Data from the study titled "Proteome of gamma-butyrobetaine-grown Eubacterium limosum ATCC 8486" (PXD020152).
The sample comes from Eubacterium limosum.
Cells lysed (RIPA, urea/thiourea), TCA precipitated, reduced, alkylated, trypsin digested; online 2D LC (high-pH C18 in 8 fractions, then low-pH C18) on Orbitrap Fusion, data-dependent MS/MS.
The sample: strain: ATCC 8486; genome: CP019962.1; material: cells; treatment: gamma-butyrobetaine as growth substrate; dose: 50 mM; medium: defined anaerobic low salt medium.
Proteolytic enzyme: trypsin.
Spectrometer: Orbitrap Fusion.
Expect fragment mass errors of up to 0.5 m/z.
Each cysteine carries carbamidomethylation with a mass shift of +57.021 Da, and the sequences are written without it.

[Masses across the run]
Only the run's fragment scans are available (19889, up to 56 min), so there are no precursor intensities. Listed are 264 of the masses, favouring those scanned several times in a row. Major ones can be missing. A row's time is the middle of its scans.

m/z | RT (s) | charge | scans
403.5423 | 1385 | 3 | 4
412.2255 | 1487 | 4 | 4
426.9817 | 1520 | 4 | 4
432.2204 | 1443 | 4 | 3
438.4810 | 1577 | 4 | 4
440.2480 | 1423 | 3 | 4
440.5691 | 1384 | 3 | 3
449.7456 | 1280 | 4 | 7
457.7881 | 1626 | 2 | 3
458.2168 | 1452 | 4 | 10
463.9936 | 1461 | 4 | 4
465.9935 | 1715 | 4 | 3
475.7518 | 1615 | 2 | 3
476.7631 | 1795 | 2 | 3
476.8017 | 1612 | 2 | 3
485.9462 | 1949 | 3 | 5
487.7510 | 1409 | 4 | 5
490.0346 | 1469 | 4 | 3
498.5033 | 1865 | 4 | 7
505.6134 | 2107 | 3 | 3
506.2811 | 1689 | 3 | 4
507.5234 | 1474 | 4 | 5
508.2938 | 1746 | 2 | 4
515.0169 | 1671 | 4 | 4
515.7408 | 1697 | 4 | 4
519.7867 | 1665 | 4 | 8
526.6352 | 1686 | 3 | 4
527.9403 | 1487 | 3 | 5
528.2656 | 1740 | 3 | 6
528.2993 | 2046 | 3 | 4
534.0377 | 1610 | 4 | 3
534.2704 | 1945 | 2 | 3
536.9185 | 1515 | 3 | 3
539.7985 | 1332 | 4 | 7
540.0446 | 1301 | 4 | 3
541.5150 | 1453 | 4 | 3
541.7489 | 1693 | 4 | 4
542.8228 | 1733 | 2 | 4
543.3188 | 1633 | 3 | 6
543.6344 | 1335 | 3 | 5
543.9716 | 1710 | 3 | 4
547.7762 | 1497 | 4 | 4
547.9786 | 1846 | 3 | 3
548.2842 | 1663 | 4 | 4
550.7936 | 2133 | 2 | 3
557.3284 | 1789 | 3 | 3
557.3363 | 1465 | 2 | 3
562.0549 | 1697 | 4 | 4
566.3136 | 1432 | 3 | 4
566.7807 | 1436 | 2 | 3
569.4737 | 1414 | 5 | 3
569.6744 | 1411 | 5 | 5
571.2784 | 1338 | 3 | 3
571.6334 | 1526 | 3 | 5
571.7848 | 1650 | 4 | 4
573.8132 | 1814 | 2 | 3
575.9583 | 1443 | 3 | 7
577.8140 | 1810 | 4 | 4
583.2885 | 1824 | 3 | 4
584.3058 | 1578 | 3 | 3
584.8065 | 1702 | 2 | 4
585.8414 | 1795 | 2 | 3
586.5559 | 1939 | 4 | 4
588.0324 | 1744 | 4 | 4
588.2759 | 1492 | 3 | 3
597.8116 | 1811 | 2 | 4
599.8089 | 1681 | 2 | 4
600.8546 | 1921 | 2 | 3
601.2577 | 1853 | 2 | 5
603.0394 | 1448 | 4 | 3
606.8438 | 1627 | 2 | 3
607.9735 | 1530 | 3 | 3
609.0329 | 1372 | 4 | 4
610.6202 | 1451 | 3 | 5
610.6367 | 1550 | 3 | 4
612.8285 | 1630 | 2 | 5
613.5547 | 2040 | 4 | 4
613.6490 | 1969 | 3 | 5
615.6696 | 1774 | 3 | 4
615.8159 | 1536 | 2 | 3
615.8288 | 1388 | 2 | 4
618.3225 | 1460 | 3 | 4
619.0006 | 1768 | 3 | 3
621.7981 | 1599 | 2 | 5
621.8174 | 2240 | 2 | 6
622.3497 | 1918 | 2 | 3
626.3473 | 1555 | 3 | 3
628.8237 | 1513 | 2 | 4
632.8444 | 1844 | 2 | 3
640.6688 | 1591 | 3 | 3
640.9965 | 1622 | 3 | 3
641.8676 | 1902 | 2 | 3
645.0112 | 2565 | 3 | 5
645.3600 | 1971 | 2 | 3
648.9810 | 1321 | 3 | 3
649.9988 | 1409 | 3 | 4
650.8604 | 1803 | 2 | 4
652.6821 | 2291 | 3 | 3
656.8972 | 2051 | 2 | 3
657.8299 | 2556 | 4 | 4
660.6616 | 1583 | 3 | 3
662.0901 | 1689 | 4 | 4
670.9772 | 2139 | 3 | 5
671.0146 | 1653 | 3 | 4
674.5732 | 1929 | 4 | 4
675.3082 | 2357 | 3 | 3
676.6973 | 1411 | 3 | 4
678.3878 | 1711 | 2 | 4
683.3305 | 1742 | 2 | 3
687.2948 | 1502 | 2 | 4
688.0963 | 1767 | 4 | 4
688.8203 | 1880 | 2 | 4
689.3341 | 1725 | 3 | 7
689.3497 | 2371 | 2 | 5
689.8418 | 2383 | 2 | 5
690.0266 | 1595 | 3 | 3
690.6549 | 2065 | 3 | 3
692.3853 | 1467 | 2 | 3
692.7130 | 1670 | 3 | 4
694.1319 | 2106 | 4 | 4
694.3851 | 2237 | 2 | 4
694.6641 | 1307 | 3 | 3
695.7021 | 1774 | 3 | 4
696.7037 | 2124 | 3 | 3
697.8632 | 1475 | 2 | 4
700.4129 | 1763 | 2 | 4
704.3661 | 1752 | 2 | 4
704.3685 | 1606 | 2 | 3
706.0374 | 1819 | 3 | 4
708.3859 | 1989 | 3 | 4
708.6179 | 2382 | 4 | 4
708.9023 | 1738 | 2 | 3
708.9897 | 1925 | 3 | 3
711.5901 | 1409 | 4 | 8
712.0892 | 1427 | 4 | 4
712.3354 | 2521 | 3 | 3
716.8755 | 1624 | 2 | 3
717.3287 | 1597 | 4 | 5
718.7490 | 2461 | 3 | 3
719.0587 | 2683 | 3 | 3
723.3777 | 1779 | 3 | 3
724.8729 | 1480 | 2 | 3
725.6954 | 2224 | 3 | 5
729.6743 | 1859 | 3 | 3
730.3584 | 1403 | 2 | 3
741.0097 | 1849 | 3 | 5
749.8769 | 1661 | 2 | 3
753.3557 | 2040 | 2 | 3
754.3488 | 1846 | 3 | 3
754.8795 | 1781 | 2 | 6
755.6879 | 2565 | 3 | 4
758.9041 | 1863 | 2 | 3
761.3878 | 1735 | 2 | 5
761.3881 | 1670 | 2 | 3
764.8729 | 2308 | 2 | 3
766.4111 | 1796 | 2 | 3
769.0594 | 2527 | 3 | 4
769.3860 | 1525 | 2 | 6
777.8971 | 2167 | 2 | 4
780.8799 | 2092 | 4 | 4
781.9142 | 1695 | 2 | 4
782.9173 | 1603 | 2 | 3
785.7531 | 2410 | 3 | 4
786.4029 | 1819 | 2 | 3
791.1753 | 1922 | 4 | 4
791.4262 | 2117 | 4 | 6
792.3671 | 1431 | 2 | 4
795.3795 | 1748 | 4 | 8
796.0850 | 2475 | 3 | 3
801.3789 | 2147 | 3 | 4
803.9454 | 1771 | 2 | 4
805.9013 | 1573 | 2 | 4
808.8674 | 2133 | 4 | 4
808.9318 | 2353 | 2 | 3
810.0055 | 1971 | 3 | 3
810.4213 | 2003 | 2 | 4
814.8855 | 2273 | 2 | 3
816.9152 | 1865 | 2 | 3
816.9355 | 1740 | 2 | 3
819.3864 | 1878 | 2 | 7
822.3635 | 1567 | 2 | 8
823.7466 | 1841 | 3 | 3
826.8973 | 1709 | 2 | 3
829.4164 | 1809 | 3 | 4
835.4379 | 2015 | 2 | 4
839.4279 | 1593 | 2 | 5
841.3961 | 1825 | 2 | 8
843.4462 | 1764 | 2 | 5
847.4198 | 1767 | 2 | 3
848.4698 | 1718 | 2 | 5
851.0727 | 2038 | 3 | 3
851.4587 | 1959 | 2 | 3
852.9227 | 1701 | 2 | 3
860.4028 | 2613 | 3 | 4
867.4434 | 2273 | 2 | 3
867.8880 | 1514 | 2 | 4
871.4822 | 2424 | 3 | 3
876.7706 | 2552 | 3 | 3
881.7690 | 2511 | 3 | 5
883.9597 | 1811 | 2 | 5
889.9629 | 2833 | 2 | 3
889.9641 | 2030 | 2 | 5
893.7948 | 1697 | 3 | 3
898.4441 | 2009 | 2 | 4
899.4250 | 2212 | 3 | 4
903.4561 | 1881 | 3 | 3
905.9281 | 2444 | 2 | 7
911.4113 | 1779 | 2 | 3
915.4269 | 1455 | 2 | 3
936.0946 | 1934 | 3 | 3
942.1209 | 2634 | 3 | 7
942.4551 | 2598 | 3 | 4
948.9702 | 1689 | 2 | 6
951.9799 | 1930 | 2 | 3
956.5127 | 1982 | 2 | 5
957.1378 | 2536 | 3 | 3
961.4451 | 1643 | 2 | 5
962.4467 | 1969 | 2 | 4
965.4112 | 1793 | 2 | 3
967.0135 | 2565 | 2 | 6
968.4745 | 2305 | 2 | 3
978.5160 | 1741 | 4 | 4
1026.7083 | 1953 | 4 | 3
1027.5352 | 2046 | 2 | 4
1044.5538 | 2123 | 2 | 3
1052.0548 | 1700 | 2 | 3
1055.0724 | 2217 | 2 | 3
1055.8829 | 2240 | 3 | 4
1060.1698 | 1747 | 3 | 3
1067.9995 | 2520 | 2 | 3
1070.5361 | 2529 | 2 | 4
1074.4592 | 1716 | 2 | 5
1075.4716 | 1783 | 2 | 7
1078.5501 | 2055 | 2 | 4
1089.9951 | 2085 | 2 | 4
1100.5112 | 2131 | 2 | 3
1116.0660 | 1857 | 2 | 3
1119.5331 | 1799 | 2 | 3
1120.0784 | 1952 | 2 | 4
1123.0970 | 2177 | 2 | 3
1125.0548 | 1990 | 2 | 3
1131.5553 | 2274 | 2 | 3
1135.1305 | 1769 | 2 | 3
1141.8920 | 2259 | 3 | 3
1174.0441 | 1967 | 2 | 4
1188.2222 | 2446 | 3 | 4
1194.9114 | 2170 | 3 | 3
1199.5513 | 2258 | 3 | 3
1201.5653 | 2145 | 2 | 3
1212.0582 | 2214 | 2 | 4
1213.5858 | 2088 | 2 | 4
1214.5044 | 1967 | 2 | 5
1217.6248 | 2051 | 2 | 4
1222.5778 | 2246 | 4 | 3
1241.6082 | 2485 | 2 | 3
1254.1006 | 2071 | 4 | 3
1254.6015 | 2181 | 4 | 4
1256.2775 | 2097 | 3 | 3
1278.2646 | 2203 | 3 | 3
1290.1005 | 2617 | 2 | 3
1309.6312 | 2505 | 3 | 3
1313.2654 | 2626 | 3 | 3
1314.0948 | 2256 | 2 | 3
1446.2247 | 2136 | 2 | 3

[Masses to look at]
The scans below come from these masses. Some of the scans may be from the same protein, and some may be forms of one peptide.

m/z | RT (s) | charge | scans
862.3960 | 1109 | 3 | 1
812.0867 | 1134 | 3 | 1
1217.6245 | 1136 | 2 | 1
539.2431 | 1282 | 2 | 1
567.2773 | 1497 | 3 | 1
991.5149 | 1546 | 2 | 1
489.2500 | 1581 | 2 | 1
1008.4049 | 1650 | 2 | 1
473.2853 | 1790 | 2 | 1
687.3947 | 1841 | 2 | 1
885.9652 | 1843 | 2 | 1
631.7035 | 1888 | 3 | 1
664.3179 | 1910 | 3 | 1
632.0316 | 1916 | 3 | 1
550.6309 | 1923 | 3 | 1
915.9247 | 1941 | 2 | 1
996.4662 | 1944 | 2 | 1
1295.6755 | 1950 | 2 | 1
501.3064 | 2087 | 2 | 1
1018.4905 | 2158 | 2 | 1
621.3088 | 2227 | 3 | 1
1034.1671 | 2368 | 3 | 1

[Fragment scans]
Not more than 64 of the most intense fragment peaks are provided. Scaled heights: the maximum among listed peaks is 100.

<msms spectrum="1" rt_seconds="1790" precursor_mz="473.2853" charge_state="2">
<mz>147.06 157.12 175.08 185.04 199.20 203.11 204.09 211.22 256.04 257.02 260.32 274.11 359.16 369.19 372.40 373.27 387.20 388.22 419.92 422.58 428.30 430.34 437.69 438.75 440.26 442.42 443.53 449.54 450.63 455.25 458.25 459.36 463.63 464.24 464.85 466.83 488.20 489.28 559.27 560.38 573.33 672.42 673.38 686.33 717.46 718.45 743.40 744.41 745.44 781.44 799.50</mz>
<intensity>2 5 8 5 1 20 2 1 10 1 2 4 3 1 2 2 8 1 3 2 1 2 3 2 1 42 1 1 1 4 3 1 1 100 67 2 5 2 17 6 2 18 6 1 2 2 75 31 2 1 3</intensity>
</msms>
Annotated peaks: a2 at 175.08 | b2-H2O at 185.04 | b2 at 203.11 | b3-H2O at 256.04 | b3 at 274.11 | a4 at 359.16 | b4 at 387.20 | b4 isotope at 388.22 | b5 at 458.25 | b5 isotope at 459.36 | prec-H2O^2 at 464.24 | y4 at 488.20 | y4 isotope at 489.28 | y5 at 559.27 | y5 isotope at 560.38 | y6 at 672.42 | y6 isotope at 673.38 | y7 at 743.40 | y7 isotope at 744.41 | b8 at 799.50
ID: TTALADLIK (confidence 99%)

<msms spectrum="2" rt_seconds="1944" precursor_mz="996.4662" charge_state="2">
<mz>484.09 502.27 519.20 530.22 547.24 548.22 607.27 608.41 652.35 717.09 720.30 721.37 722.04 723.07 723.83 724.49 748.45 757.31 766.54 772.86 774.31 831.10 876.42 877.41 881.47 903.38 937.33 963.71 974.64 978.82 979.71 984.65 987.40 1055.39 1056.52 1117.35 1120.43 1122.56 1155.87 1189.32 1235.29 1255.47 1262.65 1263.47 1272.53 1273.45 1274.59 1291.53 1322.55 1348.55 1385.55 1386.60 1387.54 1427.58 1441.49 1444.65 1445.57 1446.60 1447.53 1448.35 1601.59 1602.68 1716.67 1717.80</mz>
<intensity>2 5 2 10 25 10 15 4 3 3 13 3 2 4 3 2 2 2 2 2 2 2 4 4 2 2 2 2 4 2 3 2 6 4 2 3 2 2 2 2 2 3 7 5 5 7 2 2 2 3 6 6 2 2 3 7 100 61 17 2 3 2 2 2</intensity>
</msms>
Annotated peaks: a5 at 519.20 | b5-NH3 at 530.22 | b5 at 547.24 | b5 isotope at 548.22 | y5 at 607.27 | y5 isotope at 608.41 | y6 at 720.30 | y6 isotope at 721.37 | b7 at 757.31 | y14^2 at 772.86 | y8 at 876.42 | y16^2 at 903.38 | prec-H2O^2 at 987.40 | y10 at 1120.43 | b12-NH3 at 1255.47 | b12 at 1272.53 | y12 at 1348.55 | b13 at 1385.55 | b13 isotope at 1386.60 | y13-H2O at 1427.58 | y13 at 1445.57 | y13 isotope at 1446.60 | b15 at 1601.59 | b15 isotope at 1602.68
ID: ADFNVPLN[Deamidated]EDGVITDDTR (confidence 98%)

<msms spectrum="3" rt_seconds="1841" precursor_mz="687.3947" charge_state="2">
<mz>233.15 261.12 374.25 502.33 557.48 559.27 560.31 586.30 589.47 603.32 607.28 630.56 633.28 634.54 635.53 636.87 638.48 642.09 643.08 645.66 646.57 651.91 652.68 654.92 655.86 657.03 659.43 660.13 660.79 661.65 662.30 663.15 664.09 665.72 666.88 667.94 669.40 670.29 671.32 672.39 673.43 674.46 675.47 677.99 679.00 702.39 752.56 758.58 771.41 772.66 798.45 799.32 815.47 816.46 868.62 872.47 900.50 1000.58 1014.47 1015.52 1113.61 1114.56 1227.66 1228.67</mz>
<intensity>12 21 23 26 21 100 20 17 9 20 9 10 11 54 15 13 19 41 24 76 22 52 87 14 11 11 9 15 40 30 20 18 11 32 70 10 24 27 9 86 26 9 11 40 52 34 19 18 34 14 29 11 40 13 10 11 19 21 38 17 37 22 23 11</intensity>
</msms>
Annotated peaks: a2 at 233.15 | b2 at 261.12 | y3 at 374.25 | y4 at 502.33 | y10^2 at 557.48 | y5 at 559.27 | y5 isotope at 560.31 | b5-NH3 at 586.30 | b5 at 603.32 | y6 at 672.39 | y6 isotope at 673.43 | b6 at 702.39 | y7 at 771.41 | b7-NH3 at 798.45 | b7-NH3 isotope at 799.32 | b7 at 815.47 | b7 isotope at 816.46 | b8 at 872.47 | y8 at 900.50 | b9 at 1000.58 | y9 at 1014.47 | y9 isotope at 1015.52 | y10 at 1113.61 | b11 at 1227.66 | b11 isotope at 1228.67
ID: IFVNEVIGQNIK (confidence 99%)

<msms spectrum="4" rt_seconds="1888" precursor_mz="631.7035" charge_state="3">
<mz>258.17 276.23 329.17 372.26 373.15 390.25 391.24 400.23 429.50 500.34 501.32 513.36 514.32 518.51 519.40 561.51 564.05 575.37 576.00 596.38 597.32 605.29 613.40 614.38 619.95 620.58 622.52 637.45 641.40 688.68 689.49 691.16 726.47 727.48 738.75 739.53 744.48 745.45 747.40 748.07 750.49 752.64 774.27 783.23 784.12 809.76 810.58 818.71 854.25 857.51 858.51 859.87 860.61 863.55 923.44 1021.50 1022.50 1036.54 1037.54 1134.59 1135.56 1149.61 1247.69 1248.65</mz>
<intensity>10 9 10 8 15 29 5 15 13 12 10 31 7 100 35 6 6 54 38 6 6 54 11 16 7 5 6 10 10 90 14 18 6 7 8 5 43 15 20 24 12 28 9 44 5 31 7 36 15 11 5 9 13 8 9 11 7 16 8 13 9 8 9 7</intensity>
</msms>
Annotated peaks: b3 at 258.17 | y2 at 276.23 | b4 at 329.17 | y3-H2O or a5 at 372.26 | y3-NH3 or y6^2 at 373.15 | y3 at 390.25 | y3 isotope at 391.24 | b5 at 400.23 | y7^2 at 429.50 | y4-H2O at 500.34 | b6 at 513.36 | b6 isotope at 514.32 | b11^2 or y4 at 518.51 | b12^2 at 575.37 | y5-H2O or a7 at 613.40 | y5-NH3 at 614.38 | b7 at 641.40 | b14^2 at 688.68 | y12^2 at 691.16 | y6-H2O at 726.47 | y6-NH3 at 727.48 | y6 at 744.48 | y6 isotope at 745.45 | y13^2 at 747.40 | b15^2 at 752.64 | y14^2 at 783.23 | b16^2 at 809.76 | y15^2 at 818.71 | y16^2 at 854.25 | y7 at 857.51 | y7 isotope at 858.51 | b17^2 at 859.87 | b10 at 923.44 | b11 at 1036.54 | b11 isotope at 1037.54 | b12 at 1149.61
ID: DAAAALKPGQILLLQNTR (confidence 99%)

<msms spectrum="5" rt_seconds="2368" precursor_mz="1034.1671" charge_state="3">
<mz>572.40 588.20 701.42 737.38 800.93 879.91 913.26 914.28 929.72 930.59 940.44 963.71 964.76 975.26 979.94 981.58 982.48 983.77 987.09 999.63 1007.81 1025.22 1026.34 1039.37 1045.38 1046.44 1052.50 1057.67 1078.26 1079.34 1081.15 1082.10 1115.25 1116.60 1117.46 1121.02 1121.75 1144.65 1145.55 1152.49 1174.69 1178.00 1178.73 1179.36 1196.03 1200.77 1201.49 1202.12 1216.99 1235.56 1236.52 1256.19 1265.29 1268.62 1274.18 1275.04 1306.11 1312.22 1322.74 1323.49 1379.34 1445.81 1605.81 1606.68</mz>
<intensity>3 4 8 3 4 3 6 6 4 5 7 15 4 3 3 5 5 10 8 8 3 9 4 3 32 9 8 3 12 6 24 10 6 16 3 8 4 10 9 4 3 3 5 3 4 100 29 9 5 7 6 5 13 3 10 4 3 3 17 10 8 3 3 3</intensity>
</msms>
Annotated peaks: b6 at 701.42 | b9 at 940.44 | y25^3 at 963.71 | y16^2 at 987.09 | y17^2 at 1052.50 | y18^2 at 1081.15 | y19^2 at 1116.60 | y21^2 at 1200.77 | y22^2 or b23^2 at 1265.29 | y23^2 at 1322.74 | y24^2 at 1379.34
ID: VLMLDEPAAGMNPNETEELMETIHFIR (confidence 90%)

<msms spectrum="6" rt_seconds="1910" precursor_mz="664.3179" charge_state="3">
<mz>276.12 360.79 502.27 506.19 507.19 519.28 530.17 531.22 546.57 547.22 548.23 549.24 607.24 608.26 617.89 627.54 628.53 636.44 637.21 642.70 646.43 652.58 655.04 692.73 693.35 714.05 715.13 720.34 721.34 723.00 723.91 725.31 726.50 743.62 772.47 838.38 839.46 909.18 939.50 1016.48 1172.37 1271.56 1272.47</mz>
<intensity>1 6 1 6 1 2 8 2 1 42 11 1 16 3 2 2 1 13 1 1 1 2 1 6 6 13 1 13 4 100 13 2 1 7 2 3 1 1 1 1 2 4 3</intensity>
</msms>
Against scan 2, this peptide measures about 0.99 Da lighter. The peaks in common include that scan's b5, y5 and y6.
Annotated peaks: y6^2 at 360.79 | y4 at 506.19 | y4 isotope at 507.19 | b5-NH3 at 530.17 | b5-NH3 isotope at 531.22 | b5 at 547.22 | b5 isotope at 548.23 | y5 at 607.24 | y5 isotope at 608.26 | b12^2 at 636.44 | b13^2 at 692.73 | y13-H2O^2 at 714.05 | y6 at 720.34 | y6 isotope at 721.34 | y13^2 at 723.00 | b14^2 at 743.62 | b12 at 1271.56 | b12 isotope at 1272.47
ID: ADFNVPLNEDGVITDDTR (confidence 90%)

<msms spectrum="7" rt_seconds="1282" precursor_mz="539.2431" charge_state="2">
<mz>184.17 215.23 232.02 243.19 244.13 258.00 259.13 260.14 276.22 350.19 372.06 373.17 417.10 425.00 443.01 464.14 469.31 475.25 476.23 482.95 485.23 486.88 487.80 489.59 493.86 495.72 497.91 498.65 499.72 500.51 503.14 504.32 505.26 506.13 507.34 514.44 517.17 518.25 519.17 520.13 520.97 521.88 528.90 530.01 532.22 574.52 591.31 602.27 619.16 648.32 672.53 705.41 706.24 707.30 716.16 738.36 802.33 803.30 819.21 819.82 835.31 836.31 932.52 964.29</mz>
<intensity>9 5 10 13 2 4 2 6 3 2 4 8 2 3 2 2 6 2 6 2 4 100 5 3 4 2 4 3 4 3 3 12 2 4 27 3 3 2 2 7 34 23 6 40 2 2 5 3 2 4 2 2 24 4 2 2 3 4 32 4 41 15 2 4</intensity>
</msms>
Annotated peaks: b2 at 243.19 | y2 at 276.22 | b3 at 372.06 | y3 at 373.17 | y4 at 504.32 | y4 isotope at 505.26 | prec-H2O^2 at 530.01 | y5-NH3 at 602.27 | y5 at 619.16 | y6 at 706.24 | y6 isotope at 707.30 | b7 at 802.33 | y7 at 835.31 | y7 isotope at 836.31 | y8 at 964.29
ID: IEESDMPEK (confidence 99%)

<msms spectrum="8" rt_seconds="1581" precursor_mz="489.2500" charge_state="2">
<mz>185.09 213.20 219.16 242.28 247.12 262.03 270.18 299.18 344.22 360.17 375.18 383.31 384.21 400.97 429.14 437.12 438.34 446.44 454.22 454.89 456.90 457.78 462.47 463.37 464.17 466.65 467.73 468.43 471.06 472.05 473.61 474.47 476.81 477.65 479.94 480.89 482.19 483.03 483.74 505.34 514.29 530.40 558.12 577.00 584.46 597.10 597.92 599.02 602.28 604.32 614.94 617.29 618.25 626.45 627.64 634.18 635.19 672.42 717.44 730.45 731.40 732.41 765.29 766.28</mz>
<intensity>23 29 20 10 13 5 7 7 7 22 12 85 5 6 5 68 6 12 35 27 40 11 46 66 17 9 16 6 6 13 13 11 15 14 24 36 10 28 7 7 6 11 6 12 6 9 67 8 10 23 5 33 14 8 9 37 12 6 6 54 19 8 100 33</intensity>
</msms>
Annotated peaks: a2 at 185.09 | b2 at 213.20 | b3 at 344.22 | y6^2 at 383.31 | b5 at 514.29 | y5 at 634.18 | y5 isotope at 635.19 | y6 at 765.29 | y6 isotope at 766.28
ID: LVMGICER (confidence 98%)

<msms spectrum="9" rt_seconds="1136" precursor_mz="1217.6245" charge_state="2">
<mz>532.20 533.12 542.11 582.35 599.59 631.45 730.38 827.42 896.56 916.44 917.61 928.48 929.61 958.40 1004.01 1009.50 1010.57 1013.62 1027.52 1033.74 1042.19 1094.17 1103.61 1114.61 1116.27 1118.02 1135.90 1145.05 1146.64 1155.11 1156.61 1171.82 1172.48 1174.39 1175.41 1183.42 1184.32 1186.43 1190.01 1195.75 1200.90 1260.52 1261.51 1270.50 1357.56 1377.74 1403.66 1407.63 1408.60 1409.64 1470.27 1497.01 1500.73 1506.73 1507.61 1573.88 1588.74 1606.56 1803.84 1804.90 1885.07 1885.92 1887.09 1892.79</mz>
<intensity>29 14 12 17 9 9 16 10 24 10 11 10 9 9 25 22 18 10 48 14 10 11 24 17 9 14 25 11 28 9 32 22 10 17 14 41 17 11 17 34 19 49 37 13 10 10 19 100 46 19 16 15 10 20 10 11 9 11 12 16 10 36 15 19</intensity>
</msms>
Annotated peaks: y5 at 532.20 | y5 isotope at 533.12 | y6 at 631.45 | y7 at 730.38 | y9 at 916.44 | b9 at 928.48 | b10-H2O at 1009.50 | b10-H2O isotope at 1010.57 | b10 at 1027.52 | y11 or a11 at 1146.64 | b11-H2O at 1156.61 | y12 at 1260.52 | y12 isotope at 1261.51 | b13 at 1403.66 | y13 at 1407.63 | y13 isotope at 1408.60 | b14-H2O at 1500.73 | y14 at 1506.73 | y14 isotope at 1507.61 | y15-NH3 at 1588.74 | b17 at 1803.84 | b17 isotope at 1804.90 | b18-NH3 at 1885.92 | b18-NH3 isotope at 1887.09 | y18 at 1892.79
ID: LSEVLGTEVVFNDDGEVVGQVTK (confidence 99%)

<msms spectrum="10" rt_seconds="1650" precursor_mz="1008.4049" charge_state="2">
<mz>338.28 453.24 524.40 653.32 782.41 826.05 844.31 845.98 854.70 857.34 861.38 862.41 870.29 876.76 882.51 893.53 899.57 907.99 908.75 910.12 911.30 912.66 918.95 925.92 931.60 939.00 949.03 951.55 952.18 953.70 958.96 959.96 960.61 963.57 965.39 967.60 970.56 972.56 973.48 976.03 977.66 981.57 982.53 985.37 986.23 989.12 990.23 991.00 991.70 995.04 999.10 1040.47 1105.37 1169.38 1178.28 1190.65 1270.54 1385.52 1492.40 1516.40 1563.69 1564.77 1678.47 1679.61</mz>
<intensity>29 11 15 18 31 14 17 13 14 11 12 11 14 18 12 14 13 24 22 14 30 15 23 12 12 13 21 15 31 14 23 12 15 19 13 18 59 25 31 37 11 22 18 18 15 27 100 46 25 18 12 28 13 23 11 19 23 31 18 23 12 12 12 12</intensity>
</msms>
Annotated peaks: y2 at 338.28 | y3 at 453.24 | y4 at 524.40 | y5 at 653.32 | y6 at 782.41 | y7 at 911.30 | y8 at 1040.47 | b10 at 1105.37 | y9 at 1169.38 | y10 at 1270.54 | y11 at 1385.52 | b13 at 1492.40 | y12 at 1516.40 | b14 at 1563.69 | b14 isotope at 1564.77 | b15 at 1678.47 | b15 isotope at 1679.61
ID: AELGEMDTEEEEEADYR (confidence 99%)

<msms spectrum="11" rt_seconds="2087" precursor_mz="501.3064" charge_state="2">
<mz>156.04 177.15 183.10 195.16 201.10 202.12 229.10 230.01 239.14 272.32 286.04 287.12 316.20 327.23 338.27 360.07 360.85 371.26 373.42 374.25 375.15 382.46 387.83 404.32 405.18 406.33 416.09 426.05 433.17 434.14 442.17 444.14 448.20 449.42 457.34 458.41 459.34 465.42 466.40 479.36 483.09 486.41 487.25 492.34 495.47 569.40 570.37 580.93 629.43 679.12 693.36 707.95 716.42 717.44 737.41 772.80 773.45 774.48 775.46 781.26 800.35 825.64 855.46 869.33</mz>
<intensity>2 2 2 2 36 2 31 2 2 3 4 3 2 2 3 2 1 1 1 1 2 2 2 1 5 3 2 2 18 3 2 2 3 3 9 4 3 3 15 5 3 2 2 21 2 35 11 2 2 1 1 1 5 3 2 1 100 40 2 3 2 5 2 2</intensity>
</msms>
Annotated peaks: a2 at 201.10 | b2 at 229.10 | b3 at 286.04 | a4 at 405.18 | b4 at 433.17 | b4 isotope at 434.14 | prec-H2O^2 at 492.34 | y5 at 569.40 | y5 isotope at 570.37 | y6 at 716.42 | y7 at 773.45 | y7 isotope at 774.48 | b8 at 855.46
ID: DIGFPVLIK (confidence 99%)

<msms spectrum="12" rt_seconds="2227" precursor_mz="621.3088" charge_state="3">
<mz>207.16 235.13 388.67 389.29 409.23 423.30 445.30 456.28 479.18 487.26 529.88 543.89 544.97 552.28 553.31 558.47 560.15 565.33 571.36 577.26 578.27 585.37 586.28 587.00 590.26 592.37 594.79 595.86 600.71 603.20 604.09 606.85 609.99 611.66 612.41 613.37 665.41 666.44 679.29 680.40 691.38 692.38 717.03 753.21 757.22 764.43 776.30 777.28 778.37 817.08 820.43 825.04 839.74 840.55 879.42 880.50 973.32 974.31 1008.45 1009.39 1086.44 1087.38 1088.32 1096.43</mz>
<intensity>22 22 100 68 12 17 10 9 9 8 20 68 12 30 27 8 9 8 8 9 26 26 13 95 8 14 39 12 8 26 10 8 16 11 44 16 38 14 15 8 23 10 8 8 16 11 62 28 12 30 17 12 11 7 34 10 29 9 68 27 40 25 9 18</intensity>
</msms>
Annotated peaks: y8^2 at 388.67 | y3 at 409.23 | y9^2 at 445.30 | b8^2 at 487.26 | b9^2 at 543.89 | y5 at 565.33 | b10^2 at 592.37 | y12-H2O^2 at 600.71 | y12^2 at 609.99 | y7 at 679.29 | y7 isotope at 680.40 | b6 at 757.22 | y8 at 776.30 | y8 isotope at 777.28 | y15^2 at 825.04 | b8 at 973.32 | b8 isotope at 974.31 | b9 at 1086.44 | b9 isotope at 1087.38
ID: NVDEWLTDLPGGGVSFR (confidence 99%)

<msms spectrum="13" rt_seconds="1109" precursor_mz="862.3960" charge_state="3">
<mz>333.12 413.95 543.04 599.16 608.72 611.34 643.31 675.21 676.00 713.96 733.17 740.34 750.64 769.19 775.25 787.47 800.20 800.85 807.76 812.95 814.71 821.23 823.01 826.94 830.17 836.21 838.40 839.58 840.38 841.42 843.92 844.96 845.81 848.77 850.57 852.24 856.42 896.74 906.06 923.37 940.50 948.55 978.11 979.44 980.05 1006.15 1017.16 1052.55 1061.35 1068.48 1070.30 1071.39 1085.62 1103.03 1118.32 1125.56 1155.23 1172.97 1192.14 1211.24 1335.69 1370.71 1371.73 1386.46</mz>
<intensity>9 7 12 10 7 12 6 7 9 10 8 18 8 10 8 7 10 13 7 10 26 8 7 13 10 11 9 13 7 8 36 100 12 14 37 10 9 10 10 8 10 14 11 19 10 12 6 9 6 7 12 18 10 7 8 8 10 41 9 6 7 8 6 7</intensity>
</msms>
Annotated peaks: y3 at 333.12 | y5 at 611.34 | y6 at 740.34 | prec-H2O^3 at 856.42 | y8 at 940.50 | y19^2 at 948.55 | y20^2 at 1006.15 | b21-H2O^2 at 1052.55 | y10 at 1068.48 | y21^2 at 1070.30 | y11 at 1125.56 | y23^2 at 1172.97 | b24-H2O^2 at 1211.24 | y14 at 1370.71 | y14 isotope at 1371.73
ID: QLGFEDGMSHISTGGGASLEFMEGK (confidence 99%)

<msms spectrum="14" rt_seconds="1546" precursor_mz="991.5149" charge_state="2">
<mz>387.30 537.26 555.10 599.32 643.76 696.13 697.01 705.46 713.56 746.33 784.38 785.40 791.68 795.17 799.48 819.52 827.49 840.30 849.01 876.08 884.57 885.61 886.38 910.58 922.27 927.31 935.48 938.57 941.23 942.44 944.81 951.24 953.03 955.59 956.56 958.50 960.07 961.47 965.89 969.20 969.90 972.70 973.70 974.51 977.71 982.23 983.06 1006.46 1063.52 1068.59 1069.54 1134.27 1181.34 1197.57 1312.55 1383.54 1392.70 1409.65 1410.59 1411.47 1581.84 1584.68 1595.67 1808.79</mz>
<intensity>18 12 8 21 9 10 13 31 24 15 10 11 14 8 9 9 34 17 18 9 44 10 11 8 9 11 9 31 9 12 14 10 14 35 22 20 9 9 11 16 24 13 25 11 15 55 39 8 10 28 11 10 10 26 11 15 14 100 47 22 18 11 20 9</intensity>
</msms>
Annotated peaks: y3 at 387.30 | b6-H2O at 555.10 | y5 at 599.32 | y12^2 at 705.46 | y6 at 713.56 | y14^2 at 784.38 | b8 at 785.40 | y7 at 827.49 | y15^2 at 849.01 | y16^2 at 884.57 | y8-NH3 at 938.57 | y17^2 at 941.23 | y8 at 955.59 | y8 isotope at 956.56 | prec-H2O^2 at 982.23 | y9 at 1068.59 | y9 isotope at 1069.54 | y10 at 1197.57 | y11 at 1312.55 | b13 at 1383.54 | y12-NH3 at 1392.70 | y12 at 1409.65 | y12 isotope at 1410.59 | b15 at 1595.67
ID: TIAEGTPDEIKNNPDVIR (confidence 99%)

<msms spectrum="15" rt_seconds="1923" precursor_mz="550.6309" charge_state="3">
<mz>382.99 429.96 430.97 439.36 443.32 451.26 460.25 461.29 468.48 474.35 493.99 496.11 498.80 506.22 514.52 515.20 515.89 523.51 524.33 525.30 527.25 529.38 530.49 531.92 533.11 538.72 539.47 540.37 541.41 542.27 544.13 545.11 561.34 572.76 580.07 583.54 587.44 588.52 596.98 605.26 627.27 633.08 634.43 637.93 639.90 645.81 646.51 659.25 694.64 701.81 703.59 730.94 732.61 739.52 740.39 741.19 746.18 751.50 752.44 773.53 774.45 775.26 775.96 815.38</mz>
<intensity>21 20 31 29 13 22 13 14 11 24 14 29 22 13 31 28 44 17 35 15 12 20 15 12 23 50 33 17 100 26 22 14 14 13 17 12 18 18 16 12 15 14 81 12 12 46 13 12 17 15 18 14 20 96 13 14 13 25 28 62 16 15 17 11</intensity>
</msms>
Annotated peaks: b7^2 at 439.36 | y4 at 474.35 | y5 at 587.44 | b11^2 at 645.81 | y7 at 773.53 | y7 isotope at 774.45
ID: EYTQNQLDALIITK (confidence 90%)

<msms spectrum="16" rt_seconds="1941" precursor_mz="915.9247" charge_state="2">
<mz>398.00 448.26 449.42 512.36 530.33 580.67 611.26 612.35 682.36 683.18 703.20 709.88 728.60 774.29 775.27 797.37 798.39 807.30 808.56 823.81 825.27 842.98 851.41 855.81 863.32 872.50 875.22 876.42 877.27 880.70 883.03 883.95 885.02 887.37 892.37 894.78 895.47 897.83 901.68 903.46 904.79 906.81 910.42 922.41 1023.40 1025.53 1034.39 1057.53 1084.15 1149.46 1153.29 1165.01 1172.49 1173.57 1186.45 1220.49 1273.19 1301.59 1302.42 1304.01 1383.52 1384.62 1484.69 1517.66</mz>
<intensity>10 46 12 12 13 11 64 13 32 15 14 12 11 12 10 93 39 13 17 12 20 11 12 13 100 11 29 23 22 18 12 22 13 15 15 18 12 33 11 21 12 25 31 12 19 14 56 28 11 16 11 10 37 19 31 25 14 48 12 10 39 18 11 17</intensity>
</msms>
Annotated peaks: y4 at 448.26 | y4 isotope at 449.42 | b5 at 530.33 | y5 at 611.26 | y5 isotope at 612.35 | y6 at 682.36 | y6 isotope at 683.18 | b7 at 774.29 | y7 at 797.37 | y7 isotope at 798.39 | y14^2 at 823.81 | y8-H2O at 892.37 | prec-H2O^2 at 906.81 | y8 at 910.42 | b9 at 1034.39 | y9 at 1057.53 | b10 at 1149.46 | y10 at 1172.49 | y10 isotope at 1173.57 | b11 at 1220.49 | y11 at 1301.59 | y11 isotope at 1302.42 | b12 at 1383.52 | b12 isotope at 1384.62 | b13 at 1484.69 | y13 at 1517.66
ID: IAESEEDFIDAYTTAR (confidence 99%)

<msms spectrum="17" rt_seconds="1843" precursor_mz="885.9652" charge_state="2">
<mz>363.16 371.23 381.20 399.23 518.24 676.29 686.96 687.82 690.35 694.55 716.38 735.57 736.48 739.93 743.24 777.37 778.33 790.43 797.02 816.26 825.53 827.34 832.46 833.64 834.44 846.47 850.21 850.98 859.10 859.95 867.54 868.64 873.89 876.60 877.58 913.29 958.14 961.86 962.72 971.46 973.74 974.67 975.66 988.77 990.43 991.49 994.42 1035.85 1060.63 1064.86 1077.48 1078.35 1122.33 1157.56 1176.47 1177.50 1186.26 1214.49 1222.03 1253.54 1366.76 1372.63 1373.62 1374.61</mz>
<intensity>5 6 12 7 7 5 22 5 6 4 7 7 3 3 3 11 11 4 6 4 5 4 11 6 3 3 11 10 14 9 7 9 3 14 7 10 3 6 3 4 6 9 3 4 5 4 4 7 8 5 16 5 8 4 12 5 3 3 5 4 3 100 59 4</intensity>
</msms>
Annotated peaks: none made
ID: unknown

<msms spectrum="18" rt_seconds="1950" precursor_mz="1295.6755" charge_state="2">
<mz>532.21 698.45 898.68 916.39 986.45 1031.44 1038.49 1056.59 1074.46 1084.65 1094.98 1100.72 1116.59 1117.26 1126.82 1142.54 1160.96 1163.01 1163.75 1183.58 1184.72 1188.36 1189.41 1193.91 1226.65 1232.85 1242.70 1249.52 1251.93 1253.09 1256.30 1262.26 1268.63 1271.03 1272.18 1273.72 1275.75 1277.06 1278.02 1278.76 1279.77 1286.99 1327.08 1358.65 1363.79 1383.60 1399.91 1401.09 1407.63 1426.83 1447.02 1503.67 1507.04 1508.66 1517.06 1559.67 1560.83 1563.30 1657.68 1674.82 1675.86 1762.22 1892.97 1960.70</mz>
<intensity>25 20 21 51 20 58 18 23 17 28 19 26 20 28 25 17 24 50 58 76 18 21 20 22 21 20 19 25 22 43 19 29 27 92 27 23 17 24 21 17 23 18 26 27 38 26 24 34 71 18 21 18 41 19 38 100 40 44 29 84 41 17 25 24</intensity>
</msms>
Relative to scan 9, the neutral mass is about 156.10 Da heavier. Recurring here: scan 9's y5, y9, y13 and y18. Shifted by that mass: scan 9's b9 to 1084.65 (b10 here), b10 to 1183.58 (b11 here), b13 to 1559.67 (b14 here).
Annotated peaks: y5 at 532.21 | b6 at 698.45 | y9 at 916.39 | y10 at 1031.44 | a10 at 1056.59 | b10 at 1084.65 | y22^2 at 1160.96 | b11 at 1183.58 | b11 isotope at 1184.72 | y13 at 1407.63 | b13-H2O at 1426.83 | b14 at 1559.67 | b14 isotope at 1560.83 | b15-NH3 at 1657.68 | b15 at 1674.82 | b15 isotope at 1675.86 | y18 at 1892.97
ID: RLSEVLGTEVVFNDDGEVVGQVTK (confidence 90%)

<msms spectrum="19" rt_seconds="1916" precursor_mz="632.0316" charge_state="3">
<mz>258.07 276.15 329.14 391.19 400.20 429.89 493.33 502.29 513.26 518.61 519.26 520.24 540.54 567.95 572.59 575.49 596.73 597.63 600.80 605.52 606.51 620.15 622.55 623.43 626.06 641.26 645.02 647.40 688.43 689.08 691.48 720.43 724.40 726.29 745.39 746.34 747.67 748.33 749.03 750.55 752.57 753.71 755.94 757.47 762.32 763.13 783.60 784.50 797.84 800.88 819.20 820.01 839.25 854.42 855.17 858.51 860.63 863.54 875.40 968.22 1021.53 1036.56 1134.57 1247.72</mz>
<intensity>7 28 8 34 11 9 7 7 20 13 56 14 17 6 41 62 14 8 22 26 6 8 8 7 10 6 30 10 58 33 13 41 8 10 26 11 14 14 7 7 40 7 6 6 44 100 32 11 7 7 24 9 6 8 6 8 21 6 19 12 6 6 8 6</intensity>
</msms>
Relative to scan 4, this peptide measures about 0.98 Da heavier. Recurring here: that scan's b14^2, b15^2, y2, y7^2, y12^2, y14^2, y15^2 and y16^2.
Annotated peaks: b3 at 258.07 | y2 at 276.15 | b4 at 329.14 | y3 at 391.19 | b5 at 400.20 | y7^2 at 429.89 | y4-NH3 at 502.29 | b6 at 513.26 | b11^2 at 518.61 | y4 at 519.26 | y4 isotope at 520.24 | b12^2 at 575.49 | prec-H2O^3 at 626.06 | b7 at 641.26 | b14^2 at 688.43 | y12^2 at 691.48 | b8-H2O at 720.43 | y6 at 745.39 | y6 isotope at 746.34 | y13^2 at 748.33 | b15^2 at 752.57 | y14^2 at 783.60 | y15^2 at 819.20 | y16^2 at 854.42 | y7 at 858.51 | b17^2 at 860.63 | b11 at 1036.56
ID: DAAAALKPGQILLLQN[Deamidated]TR (confidence 95%)

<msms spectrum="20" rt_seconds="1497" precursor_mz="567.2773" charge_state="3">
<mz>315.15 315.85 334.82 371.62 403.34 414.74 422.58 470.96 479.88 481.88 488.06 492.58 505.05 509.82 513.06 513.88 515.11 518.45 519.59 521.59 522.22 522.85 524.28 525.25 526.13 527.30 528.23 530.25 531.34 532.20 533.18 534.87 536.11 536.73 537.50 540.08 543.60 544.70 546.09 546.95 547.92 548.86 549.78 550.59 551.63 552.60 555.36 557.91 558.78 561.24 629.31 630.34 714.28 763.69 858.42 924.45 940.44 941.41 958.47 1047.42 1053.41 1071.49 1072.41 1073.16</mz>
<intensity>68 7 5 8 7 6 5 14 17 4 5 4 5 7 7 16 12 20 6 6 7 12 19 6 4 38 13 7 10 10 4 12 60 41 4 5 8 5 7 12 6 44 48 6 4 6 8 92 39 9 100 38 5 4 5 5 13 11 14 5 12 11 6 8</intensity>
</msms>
Annotated peaks: y5^2 at 315.15 | y3 at 403.34 | b8-H2O^2 at 470.96 | b8^2 at 479.88 | y13^3 at 524.28 | b9-H2O^2 at 527.30 | b9^2 at 536.11 | y9^2 at 543.60 | prec-H2O^3 at 561.24 | y5 at 629.31 | y5 isotope at 630.34 | b6 at 714.28 | b8-H2O at 940.44 | b8 at 958.47 | b9-H2O at 1053.41 | b9 at 1071.49 | b9 isotope at 1072.41
ID: ENQKDVEDIPEEVR (confidence 99%)

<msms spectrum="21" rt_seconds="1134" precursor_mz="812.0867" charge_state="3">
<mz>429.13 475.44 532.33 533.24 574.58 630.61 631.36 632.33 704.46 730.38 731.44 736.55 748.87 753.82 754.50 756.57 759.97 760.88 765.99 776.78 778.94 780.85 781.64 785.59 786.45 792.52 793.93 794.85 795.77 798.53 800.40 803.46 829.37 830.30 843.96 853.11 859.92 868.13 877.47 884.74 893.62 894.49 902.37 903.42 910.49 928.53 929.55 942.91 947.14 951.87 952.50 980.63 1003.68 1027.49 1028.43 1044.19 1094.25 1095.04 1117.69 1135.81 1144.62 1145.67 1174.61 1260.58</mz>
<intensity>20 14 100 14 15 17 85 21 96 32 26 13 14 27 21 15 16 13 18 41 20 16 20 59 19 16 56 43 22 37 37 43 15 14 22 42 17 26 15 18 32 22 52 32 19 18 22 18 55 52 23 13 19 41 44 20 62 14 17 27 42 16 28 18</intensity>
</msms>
The same neutral mass as scan 9, at another charge and at about the same time. Shared peaks include scan 9's b9, b10, y5, y6, y7 and y12.
Annotated peaks: b4 at 429.13 | y5 at 532.33 | y5 isotope at 533.24 | y6 at 631.36 | y6 isotope at 632.33 | y13^2 at 704.46 | y7 at 730.38 | y14^2 at 753.82 | b14^2 at 759.97 | y15^2 at 803.46 | b8 at 829.37 | b16-H2O^2 at 843.96 | b16^2 at 853.11 | y16^2 at 868.13 | b17-H2O^2 at 893.62 | b17^2 at 902.37 | b9-H2O at 910.49 | b9 at 928.53 | b18-H2O^2 at 942.91 | y18^2 at 947.14 | b18^2 at 951.87 | b19^2 at 980.63 | y19^2 at 1003.68 | b10 at 1027.49 | b21^2 at 1094.25 | y21^2 at 1117.69 | b22^2 at 1144.62 | b11 at 1174.61 | y12 at 1260.58
ID: LSEVLGTEVVFNDDGEVVGQVTK (confidence 99%)

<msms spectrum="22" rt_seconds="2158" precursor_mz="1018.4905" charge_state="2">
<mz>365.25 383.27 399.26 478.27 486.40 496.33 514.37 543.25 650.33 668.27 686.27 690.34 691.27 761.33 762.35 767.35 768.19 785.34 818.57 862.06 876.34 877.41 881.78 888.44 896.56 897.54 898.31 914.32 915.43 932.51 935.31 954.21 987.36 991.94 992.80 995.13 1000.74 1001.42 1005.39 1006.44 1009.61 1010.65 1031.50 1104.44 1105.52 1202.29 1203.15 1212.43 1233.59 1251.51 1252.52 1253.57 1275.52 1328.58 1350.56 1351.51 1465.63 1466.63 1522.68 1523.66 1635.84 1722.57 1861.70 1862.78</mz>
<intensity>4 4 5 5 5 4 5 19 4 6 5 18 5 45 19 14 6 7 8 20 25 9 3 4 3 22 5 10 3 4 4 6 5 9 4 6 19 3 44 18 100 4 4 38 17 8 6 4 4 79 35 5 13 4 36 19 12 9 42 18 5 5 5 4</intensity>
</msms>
Annotated peaks: b4-H2O at 383.27 | y3 at 399.26 | b5-H2O at 496.33 | b5 at 514.37 | y5 at 543.25 | b7-H2O at 668.27 | b7 at 686.27 | y6 at 690.34 | y6 isotope at 691.27 | y7 at 761.33 | y7 isotope at 762.35 | b8-H2O at 767.35 | b8-H2O isotope at 768.19 | b8 at 785.34 | y15^2 at 818.57 | y16^2 at 862.06 | y8 at 876.34 | y8 isotope at 877.41 | y17-H2O^2 at 888.44 | y17^2 at 897.54 | b9-H2O at 914.32 | b9 at 932.51 | y9-H2O at 987.36 | y9 at 1005.39 | y9 isotope at 1006.44 | prec-H2O^2 at 1009.61 | b10 at 1031.50 | y10 at 1104.44 | y10 isotope at 1105.52 | y11-H2O at 1233.59 | y11 at 1251.51 | y11 isotope at 1252.52 | b12 at 1275.52 | b13-H2O at 1328.58 | y12 at 1350.56 | y12 isotope at 1351.51 | y13 at 1465.63 | y13 isotope at 1466.63 | y14 at 1522.68 | y14 isotope at 1523.66 | y15 at 1635.84 | b18 at 1861.70 | b18 isotope at 1862.78
ID: ELASLGDVFVEDAFGSSHR (confidence 99%)

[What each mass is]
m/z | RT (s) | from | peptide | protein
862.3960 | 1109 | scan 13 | QLGFEDGMSHISTGGGASLEFMEGK | pgk
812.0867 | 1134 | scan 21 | LSEVLGTEVVFNDDGEVVGQVTK | pgk
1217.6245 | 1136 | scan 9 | LSEVLGTEVVFNDDGEVVGQVTK | pgk
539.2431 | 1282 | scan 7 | IEESDMPEK | lon
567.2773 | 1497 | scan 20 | ENQKDVEDIPEEVR | lon
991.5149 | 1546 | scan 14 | TIAEGTPDEIKNNPDVIR | ABC transporter ATP-binding protein (A0AAC9QU35)
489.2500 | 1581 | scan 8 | LVMGICER | ABC transporter ATP-binding protein (A0AAC9QU35)
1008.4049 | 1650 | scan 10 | AELGEMDTEEEEEADYR | lon
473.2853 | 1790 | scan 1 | TTALADLIK | Methyltransferase domain-containing protein (A0AAC9QTH9)
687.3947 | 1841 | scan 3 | IFVNEVIGQNIK | lon
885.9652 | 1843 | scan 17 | not assigned | -
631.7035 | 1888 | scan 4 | DAAAALKPGQILLLQNTR | pgk
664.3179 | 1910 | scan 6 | ADFNVPLNEDGVITDDTR | pgk
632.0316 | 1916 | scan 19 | DAAAALKPGQILLLQN[Deamidated]TR | pgk
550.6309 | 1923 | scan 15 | EYTQNQLDALIITK | Methyltransferase domain-containing protein (A0AAC9QTH9)
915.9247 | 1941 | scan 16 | IAESEEDFIDAYTTAR | accC
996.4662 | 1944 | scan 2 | ADFNVPLN[Deamidated]EDGVITDDTR | pgk
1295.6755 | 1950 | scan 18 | RLSEVLGTEVVFNDDGEVVGQVTK | pgk
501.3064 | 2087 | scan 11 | DIGFPVLIK | accC
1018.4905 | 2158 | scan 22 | ELASLGDVFVEDAFGSSHR | pgk
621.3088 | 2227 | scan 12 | NVDEWLTDLPGGGVSFR | Methyltransferase domain-containing protein (A0AAC9QTH9)
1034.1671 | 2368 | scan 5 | VLMLDEPAAGMNPNETEELMETIHFIR | ABC transporter ATP-binding protein (A0AAC9QU35)

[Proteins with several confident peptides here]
- Scans 1, 12 and 15: 3 peptides of Methyltransferase domain-containing protein (B2M23_06905, A0AAC9QTH9). These scans cover residues 47-60, 137-145 and 246-262 of its 279 residues.
- Scans 2, 4, 6, 9, 13, 18, 19, 21 and 22: 6 peptides of Phosphoglycerate kinase (pgk, A0AAC9QQX7). These scans cover residues 19-36, 79-120, 135-153 and 360-384 of its 395 residues.
- Scans 3, 7, 10 and 20: 4 peptides of Lon protease (lon, A0AAC9W4H8). These scans cover residues 26-37, 236-252, 255-263 and 734-747 of its 795 residues.
- Scans 5, 8 and 14: 3 peptides of ABC transporter ATP-binding protein (B2M23_08755, A0AAC9QU35). These scans cover residues 172-198, 214-221 and 230-247 of its 252 residues.
- Scans 11 and 16: 2 peptides of Biotin carboxylase (accC, A0ABT5UJ75). These scans cover residues 149-157 and 169-184 of its 454 residues.